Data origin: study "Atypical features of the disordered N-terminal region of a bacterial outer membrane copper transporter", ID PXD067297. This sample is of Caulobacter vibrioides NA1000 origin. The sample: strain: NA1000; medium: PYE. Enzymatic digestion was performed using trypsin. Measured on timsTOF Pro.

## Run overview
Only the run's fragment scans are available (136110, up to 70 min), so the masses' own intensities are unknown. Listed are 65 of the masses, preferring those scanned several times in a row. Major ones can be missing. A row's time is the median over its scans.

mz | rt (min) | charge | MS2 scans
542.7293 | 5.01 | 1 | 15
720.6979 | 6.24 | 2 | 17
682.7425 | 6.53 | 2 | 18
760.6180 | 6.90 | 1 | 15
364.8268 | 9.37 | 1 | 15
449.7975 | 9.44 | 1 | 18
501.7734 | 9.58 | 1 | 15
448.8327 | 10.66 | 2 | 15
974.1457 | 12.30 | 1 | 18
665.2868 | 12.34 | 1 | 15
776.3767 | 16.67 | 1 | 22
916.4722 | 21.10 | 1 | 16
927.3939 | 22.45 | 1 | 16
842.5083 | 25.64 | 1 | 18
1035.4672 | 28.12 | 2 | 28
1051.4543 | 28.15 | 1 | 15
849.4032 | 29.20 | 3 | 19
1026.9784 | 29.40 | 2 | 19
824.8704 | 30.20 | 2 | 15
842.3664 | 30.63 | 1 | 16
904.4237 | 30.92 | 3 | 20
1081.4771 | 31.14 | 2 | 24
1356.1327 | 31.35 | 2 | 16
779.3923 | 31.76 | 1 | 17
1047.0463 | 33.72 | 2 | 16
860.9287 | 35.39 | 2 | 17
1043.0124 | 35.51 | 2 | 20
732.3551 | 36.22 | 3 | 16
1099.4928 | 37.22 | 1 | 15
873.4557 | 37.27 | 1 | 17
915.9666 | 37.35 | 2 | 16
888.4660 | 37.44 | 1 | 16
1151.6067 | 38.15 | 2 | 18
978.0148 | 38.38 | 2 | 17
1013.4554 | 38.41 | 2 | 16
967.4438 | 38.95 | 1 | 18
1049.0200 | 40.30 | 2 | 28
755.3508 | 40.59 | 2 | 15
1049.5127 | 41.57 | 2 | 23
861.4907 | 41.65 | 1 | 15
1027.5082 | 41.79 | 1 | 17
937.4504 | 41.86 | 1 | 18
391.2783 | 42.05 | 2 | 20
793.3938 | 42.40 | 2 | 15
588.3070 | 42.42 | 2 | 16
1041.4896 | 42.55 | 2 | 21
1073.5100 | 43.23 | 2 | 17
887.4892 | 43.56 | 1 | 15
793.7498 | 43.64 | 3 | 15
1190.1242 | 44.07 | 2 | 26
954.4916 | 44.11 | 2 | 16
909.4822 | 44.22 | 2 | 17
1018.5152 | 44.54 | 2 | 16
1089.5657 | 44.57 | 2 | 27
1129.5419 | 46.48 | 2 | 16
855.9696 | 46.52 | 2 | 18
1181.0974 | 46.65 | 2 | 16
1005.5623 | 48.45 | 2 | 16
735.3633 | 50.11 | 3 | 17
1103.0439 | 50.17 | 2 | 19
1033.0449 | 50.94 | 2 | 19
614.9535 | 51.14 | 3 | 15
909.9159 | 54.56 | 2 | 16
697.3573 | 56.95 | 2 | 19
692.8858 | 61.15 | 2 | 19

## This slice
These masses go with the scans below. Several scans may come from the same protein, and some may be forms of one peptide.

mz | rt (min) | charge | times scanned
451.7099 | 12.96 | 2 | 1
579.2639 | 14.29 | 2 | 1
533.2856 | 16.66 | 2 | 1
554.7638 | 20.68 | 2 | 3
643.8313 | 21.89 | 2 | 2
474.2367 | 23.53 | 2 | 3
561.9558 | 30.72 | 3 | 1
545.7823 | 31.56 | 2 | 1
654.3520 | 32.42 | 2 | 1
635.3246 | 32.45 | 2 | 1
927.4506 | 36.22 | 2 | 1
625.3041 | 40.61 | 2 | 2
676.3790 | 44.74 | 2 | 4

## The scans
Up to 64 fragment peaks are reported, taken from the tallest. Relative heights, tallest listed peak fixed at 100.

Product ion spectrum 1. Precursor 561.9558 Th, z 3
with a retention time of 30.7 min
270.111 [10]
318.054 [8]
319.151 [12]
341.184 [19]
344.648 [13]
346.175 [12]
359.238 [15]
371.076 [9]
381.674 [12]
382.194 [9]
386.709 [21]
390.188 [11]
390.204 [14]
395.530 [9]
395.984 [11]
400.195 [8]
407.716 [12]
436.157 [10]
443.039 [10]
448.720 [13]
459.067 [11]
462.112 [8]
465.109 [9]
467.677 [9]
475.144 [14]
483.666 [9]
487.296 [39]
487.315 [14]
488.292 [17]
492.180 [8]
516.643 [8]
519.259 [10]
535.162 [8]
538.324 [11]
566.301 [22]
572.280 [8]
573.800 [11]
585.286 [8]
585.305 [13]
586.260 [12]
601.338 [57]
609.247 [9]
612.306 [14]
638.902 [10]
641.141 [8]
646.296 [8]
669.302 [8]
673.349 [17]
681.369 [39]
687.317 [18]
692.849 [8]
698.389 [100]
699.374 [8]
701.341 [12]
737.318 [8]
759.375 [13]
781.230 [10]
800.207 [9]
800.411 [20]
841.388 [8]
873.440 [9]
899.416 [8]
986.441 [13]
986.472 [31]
Interpretation: LWTHYVADPNGALAR 0.99
Identified fragments: 341.184: y(7)-NH3++ | 359.238: y(3)+ | 400.195: int HYV | 487.296: y(5)+ | 573.800: y(11)++ | 601.338: y(6)+ | 681.369: y(7)-NH3+ | 692.849: y(13)++ | 698.389: y(7)+ | 701.341: b(5)+ | 800.411: b(6)+ | 986.472: b(8)+

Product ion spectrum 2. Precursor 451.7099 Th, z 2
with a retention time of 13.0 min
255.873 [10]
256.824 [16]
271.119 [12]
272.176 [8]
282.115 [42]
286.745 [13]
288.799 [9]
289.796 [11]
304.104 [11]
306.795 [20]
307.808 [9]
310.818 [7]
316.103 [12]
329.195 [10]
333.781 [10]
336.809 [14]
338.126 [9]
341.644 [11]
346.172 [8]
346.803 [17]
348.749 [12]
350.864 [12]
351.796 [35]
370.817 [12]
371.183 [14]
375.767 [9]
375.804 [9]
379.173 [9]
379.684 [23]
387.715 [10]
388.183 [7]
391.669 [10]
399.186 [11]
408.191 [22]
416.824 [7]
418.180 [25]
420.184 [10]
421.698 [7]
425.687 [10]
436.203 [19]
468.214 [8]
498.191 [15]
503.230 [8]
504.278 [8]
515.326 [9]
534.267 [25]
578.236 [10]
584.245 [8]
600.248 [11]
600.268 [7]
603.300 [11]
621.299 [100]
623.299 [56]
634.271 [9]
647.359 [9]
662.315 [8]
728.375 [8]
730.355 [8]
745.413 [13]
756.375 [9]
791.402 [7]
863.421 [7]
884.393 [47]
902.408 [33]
Interpretation: SGHSVMER 0.98
Identified fragments: 282.115: b(3)+ | 379.684: y(6)++ | 399.186: y(7)-H2O++ | 408.191: y(7)++ | 418.180: y(3)-NH3+ | 468.214: b(5)+ | 534.267: y(4)+ | 603.300: y(5)-H2O+ | 621.299: y(5)+ | 902.408: parent+

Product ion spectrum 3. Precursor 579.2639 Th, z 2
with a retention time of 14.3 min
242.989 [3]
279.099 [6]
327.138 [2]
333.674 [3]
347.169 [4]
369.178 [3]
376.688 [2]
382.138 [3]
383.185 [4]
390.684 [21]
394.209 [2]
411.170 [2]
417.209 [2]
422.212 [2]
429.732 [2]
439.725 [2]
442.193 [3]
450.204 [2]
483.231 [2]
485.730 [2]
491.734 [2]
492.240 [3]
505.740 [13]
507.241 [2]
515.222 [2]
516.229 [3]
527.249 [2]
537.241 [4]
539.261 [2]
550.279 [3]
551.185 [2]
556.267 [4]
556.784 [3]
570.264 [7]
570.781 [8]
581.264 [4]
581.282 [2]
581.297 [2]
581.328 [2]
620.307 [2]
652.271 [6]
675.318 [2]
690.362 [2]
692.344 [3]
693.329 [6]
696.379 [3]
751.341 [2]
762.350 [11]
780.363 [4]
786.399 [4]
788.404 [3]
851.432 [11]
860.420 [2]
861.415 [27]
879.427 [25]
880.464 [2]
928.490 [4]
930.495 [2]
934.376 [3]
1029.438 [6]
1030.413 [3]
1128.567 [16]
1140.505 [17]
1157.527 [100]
Interpretation: KPGESGHSVME 0.99
Identified fragments: 279.099: y(2)+ | 347.169: b(7)++ | 390.684: b(8)++ | 394.209: b(4)-H2O+ | 505.740: b(10)++ | 515.222: y(10)++ | 556.267: b(6)+ | 570.264: parent-H2O++ | 675.318: b(7)-H2O+ | 693.329: b(7)+ | 762.350: b(8)-H2O+ | 780.363: b(8)+ | 851.432: a(9)+ | 861.415: b(9)-H2O+ | 879.427: b(9)+ | 1029.438: y(10)+ | 1157.527: parent+

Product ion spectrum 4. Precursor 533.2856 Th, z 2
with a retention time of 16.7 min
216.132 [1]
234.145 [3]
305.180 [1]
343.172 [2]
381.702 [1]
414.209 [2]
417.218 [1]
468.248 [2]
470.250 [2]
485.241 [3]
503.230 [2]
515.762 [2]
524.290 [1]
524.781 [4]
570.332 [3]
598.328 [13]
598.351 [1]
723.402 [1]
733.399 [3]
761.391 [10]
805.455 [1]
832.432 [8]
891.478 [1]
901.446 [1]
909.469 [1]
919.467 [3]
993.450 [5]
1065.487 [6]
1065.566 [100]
Interpretation: RADAALYASK 0.99
Identified fragments: 216.132: y(2)-H2O+ | 234.145: y(2)+ | 305.180: y(3)+ | 343.172: b(3)+ | 414.209: b(4)+ | 468.248: y(4)+ | 485.241: b(5)+ | 524.290: parent-H2O++ | 524.781: parent-NH3++ | 570.332: a(6)+ | 598.328: b(6)+ | 723.402: y(7)+ | 733.399: a(7)+ | 761.391: b(7)+ | 832.432: b(8)+ | 901.446: b(9)-H2O+ | 909.469: y(9)+ | 919.467: b(9)+ | 1065.566: parent+

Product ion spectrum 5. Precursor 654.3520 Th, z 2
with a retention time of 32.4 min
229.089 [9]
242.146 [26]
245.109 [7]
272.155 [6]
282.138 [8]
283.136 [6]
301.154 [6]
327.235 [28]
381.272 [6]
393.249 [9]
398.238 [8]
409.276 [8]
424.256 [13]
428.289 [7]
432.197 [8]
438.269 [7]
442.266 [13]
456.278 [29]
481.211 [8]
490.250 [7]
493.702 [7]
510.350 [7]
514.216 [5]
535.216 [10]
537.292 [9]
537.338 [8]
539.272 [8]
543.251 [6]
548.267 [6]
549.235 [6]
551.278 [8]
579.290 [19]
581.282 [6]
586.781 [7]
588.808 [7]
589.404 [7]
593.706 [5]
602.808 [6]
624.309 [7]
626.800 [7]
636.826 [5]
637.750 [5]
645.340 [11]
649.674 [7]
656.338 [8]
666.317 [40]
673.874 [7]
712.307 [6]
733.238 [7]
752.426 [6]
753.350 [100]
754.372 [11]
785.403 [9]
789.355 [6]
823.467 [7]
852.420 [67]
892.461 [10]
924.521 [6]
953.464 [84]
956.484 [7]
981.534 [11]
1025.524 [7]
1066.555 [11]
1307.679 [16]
Interpretation: LGAITVSSGFAER 0.99
Identified fragments: 242.146: b(3)+ | 438.269: b(5)-H2O+ | 456.278: b(5)+ | 537.338: b(6)-H2O+ | 579.290: y(5)+ | 588.808: y(12)-H2O++ | 645.340: parent-H2O++ | 666.317: y(6)+ | 753.350: y(7)+ | 852.420: y(8)+ | 953.464: y(9)+ | 1066.555: y(10)+

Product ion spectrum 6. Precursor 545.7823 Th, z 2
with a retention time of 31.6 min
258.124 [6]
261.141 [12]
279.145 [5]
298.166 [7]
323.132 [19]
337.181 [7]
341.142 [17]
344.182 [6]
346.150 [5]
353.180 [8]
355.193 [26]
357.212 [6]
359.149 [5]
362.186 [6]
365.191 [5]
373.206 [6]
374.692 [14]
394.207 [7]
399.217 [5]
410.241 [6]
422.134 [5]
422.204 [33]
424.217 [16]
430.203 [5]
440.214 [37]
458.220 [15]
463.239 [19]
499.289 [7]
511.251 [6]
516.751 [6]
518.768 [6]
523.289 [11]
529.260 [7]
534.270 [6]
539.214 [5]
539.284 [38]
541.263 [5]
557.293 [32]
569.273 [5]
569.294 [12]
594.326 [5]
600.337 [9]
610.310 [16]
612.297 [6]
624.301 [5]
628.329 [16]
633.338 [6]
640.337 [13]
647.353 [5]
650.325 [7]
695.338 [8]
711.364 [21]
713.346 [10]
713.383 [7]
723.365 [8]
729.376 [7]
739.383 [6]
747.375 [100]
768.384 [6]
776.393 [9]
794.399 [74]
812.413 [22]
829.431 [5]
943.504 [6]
Interpretation: EAASVVATTLE 0.99
Identified fragments: 261.141: y(2)+ | 341.142: b(4)-H2O+ | 344.182: y(3)-H2O+ | 357.212: int ASVV | 359.149: b(4)+ | 362.186: y(3)+ | 373.206: int VATT | 440.214: b(5)-H2O+ | 458.220: b(5)+ | 463.239: y(4)+ | 534.270: y(5)+ | 539.284: b(6)-H2O+ | 557.293: b(6)+ | 610.310: b(7)-H2O+ | 628.329: b(7)+ | 633.338: y(6)+ | 711.364: b(8)-H2O+ | 729.376: b(8)+ | 812.413: b(9)-H2O+ | 943.504: b(10)+

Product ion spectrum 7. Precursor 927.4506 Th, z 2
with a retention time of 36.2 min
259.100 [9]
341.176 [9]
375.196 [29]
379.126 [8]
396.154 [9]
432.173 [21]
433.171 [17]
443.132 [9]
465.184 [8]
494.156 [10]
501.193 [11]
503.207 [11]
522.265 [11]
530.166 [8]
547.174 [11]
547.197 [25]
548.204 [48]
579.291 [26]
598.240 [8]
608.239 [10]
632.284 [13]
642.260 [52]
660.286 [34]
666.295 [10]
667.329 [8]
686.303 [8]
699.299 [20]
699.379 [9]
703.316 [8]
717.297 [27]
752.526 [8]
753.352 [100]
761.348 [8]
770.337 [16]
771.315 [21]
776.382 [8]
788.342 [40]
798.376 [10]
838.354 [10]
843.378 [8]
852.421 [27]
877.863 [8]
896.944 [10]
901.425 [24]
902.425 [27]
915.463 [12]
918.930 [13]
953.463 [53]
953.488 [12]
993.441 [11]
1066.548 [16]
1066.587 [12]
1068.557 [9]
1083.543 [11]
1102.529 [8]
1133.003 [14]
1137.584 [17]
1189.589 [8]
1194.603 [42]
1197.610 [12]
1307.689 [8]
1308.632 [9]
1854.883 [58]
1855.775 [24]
Relative to scan 5, the neutral mass is about 546.20 Da heavier. Recurring here: that scan's y(5)+, y(7)+, y(8)+, y(9)+ and y(10)+. Shifted by that mass: that scan's b(3)+ to 788.342 (b(8)+ here).
Interpretation: STNEDLGAITVSSGFAER 0.99
Identified fragments: 375.196: y(3)+ | 432.173: b(4)+ | 522.265: y(4)+ | 530.166: b(5)-NH3+ | 547.197: b(5)+ | 579.291: y(5)+ | 632.284: a(6)+ | 660.286: b(6)+ | 699.299: b(7)-H2O+ | 717.297: b(7)+ | 753.352: y(7)+ | 770.337: b(8)-H2O+ | 771.315: b(8)-NH3+ | 776.382: y(15)++ | 788.342: b(8)+ | 852.421: y(8)+ | 901.425: b(9)+ | 902.425: b(9)+ 13C | 918.930: parent-NH3++ | 953.463: y(9)+ | 1066.548: y(10)+ | 1083.543: b(11)-H2O+ | 1137.584: y(11)+ | 1194.603: y(12)+ | 1307.689: y(13)+

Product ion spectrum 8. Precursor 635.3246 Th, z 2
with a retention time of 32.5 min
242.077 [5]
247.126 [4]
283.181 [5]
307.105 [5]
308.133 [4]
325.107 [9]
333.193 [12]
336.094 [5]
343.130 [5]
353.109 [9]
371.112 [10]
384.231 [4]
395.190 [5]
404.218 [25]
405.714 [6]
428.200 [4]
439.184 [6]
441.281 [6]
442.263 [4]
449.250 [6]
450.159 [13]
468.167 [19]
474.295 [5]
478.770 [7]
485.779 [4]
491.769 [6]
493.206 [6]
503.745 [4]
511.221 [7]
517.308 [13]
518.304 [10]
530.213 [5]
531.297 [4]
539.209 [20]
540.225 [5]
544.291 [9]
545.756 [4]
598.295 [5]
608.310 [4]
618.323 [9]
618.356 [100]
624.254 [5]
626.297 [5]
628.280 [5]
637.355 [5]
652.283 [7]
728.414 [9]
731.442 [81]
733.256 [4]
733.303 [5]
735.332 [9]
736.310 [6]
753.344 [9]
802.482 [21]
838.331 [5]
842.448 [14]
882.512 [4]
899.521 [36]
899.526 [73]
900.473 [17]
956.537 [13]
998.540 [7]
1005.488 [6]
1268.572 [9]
Interpretation: (-17.03)-QDGSPALTIASAR 0.99
Identified fragments: 333.193: y(3)+ | 353.109: b(4)-H2O+ | 404.218: y(4)+ | 450.159: b(5)-H2O+ | 468.167: b(5)+ | 517.308: y(5)+ | 539.209: b(6)+ | 618.356: y(6)+ | 652.283: b(7)+ | 731.442: y(7)+ | 735.332: b(8)-H2O+ | 736.310: b(8)-NH3+ | 753.344: b(8)+ | 802.482: y(8)+ | 882.512: y(9)-NH3+ | 899.526: y(9)+

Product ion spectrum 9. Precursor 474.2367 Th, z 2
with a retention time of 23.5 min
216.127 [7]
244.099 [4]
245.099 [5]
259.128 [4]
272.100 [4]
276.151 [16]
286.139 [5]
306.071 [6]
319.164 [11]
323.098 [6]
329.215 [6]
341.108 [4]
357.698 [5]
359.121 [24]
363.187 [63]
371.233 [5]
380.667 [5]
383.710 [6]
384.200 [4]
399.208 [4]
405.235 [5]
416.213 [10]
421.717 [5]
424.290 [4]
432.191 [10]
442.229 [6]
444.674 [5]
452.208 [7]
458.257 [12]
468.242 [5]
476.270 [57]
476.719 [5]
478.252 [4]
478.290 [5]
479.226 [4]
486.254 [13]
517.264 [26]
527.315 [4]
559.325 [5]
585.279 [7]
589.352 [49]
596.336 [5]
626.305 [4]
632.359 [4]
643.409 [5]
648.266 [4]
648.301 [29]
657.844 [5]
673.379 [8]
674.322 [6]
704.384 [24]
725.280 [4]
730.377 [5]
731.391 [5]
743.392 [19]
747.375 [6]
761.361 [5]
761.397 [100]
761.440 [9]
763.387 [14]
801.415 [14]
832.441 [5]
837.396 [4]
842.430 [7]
Interpretation: DAGDILSKE 0.75; DAGDLLSKE 0.25
The I/L forms fit the peaks equally well.
Identified fragments (first sequence): 259.128: y(2)-NH3+ | 276.151: y(2)+ | 286.139: int GDI | 329.215: int LSK | 341.108: b(4)-H2O+ | 359.121: b(4)+ | 363.187: y(3)+ | 458.257: y(4)-H2O+ | 476.270: y(4)+ | 585.279: b(6)+ | 589.352: y(5)+ | 704.384: y(6)+ | 743.392: y(7)-H2O+ | 761.397: y(7)+ | 832.441: y(8)+

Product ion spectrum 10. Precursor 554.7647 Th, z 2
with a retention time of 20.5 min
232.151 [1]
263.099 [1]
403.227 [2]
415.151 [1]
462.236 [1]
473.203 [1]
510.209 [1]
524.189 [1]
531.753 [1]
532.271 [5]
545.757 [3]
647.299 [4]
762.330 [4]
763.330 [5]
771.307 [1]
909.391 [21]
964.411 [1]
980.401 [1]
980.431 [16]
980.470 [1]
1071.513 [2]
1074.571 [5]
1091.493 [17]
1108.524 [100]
Interpretation: KAFDDELDR 0.99
Identified fragments: 403.227: y(3)+ | 462.236: b(4)+ | 532.271: y(4)+ | 545.757: parent-H2O++ | 647.299: y(5)+ | 762.330: y(6)+ | 909.391: y(7)+ | 980.431: y(8)+ | 1108.524: parent+

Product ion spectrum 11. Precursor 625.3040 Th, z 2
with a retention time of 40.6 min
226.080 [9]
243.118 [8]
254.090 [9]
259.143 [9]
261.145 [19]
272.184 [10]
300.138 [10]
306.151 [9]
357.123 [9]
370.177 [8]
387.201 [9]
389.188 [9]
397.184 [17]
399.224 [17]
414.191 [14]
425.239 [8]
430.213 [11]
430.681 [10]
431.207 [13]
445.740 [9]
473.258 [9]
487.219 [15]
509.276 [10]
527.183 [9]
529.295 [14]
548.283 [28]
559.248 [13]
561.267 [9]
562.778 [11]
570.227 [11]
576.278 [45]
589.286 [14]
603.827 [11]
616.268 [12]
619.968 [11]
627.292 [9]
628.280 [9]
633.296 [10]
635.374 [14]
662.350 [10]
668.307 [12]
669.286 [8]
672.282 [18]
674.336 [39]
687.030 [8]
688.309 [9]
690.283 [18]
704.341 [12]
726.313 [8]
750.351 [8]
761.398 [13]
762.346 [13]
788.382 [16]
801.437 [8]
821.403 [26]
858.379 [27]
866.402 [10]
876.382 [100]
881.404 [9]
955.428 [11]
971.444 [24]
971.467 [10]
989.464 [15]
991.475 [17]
Interpretation: SVQNFGAGDILE 0.99
Identified fragments: 261.145: y(2)+ | 399.224: int GDIL | 548.283: a(5)+ | 559.248: b(5)-NH3+ | 576.278: b(5)+ | 616.268: b(6)-NH3+ | 633.296: b(6)+ | 674.336: y(7)+ | 704.341: b(7)+ | 821.403: y(8)+ | 858.379: b(9)-H2O+ | 876.382: b(9)+ | 971.467: b(10)-H2O+ | 989.464: b(10)+

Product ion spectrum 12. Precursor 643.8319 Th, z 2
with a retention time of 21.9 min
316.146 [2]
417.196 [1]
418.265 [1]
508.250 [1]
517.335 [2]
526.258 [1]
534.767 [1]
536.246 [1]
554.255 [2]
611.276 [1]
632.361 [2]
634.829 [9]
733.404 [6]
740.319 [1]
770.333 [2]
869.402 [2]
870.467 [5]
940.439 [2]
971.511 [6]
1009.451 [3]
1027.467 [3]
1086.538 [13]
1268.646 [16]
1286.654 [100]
Interpretation: SLDTHTDVASIK 0.99
Identified fragments: 316.146: b(3)+ | 417.196: b(4)+ | 418.265: y(4)+ | 517.335: y(5)+ | 526.258: a(5)+ | 534.767: y(10)-H2O++ | 536.246: b(5)-H2O+ | 554.255: b(5)+ | 632.361: y(6)+ | 634.829: parent-H2O++ | 733.404: y(7)+ | 770.333: b(7)+ | 869.402: b(8)+ | 870.467: y(8)+ | 940.439: b(9)+ | 971.511: y(9)+ | 1009.451: b(10)-H2O+ | 1027.467: b(10)+ | 1086.538: y(10)+ | 1286.654: parent+

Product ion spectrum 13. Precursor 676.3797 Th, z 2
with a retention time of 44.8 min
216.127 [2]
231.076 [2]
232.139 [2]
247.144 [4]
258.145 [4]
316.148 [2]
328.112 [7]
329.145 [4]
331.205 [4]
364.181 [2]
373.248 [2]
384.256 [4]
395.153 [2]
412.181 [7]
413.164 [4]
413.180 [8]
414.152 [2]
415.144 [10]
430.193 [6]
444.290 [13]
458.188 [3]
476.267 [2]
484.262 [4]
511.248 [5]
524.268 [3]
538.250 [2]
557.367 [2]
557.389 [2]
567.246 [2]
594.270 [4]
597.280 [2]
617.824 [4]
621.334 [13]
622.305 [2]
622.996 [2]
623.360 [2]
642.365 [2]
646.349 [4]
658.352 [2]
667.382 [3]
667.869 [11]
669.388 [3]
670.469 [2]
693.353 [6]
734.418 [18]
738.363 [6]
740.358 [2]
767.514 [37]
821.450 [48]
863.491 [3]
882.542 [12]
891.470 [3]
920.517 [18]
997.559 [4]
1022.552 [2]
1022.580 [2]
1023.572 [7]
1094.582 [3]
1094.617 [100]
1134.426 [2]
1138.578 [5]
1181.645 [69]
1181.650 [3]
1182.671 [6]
Interpretation: AVSPDDPLILVGR 0.99
Identified fragments: 232.139: y(2)+ | 258.145: b(3)+ | 328.112: int PDD | 331.205: y(3)+ | 384.256: y(7)++ | 415.144: int SPDD | 444.290: y(4)+ | 538.250: int PDDPL | 557.367: y(5)+ | 567.246: b(6)-H2O+ | 667.382: parent-H2O++ | 667.869: parent-NH3++ | 670.469: y(6)+ | 767.514: y(7)+ | 882.542: y(8)+ | 997.559: y(9)+ | 1094.617: y(10)+ | 1181.650: y(11)+
Apparently also in the isolation window: VNDTVSLFLDAR (2+, m/z 675.35): 329.145: b(3)+ | 430.193: b(4)+ | 621.334: y(5)+ | 734.418: y(6)+ | 821.450: y(7)+ | 920.517: y(8)+

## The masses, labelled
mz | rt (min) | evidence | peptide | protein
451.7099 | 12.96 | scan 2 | SGHSVMER | dgcB
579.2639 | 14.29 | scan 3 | KPGESGHSVME | dgcB
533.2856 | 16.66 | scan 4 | RADAALYASK | dgcB
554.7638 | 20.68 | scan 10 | KAFDDELDR | dgcB
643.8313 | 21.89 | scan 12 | SLDTHTDVASIK | dgcB
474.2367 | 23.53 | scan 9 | DAGDILSKE (I or L uncertain) | dgcB
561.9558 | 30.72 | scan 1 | LWTHYVADPNGALAR | dgcB
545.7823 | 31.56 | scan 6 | EAASVVATTLE | dgcB
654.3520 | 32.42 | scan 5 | LGAITVSSGFAER | dgcB
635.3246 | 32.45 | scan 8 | (-17.03)-QDGSPALTIASAR | rimM
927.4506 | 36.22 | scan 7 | STNEDLGAITVSSGFAER | dgcB
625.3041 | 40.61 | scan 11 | SVQNFGAGDILE | rimM
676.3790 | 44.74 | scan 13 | AVSPDDPLILVGR | rimM

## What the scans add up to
- Scans 1, 2, 3, 4, 5, 6, 7, 9, 10 and 12: 10 peptides of diguanylate cyclase (dgcB, A0A0H3CAN8). These scans cover residues 38-52, 88-96, 124-135, 192-200, 270-280 and 295-333 of its 353 residues.
- Scans 8, 11 and 13: 3 peptides of Ribosome maturation factor RimM (rimM, Q9A2B4). These scans cover residues 2-14, 46-58 and 124-135 of its 193 residues.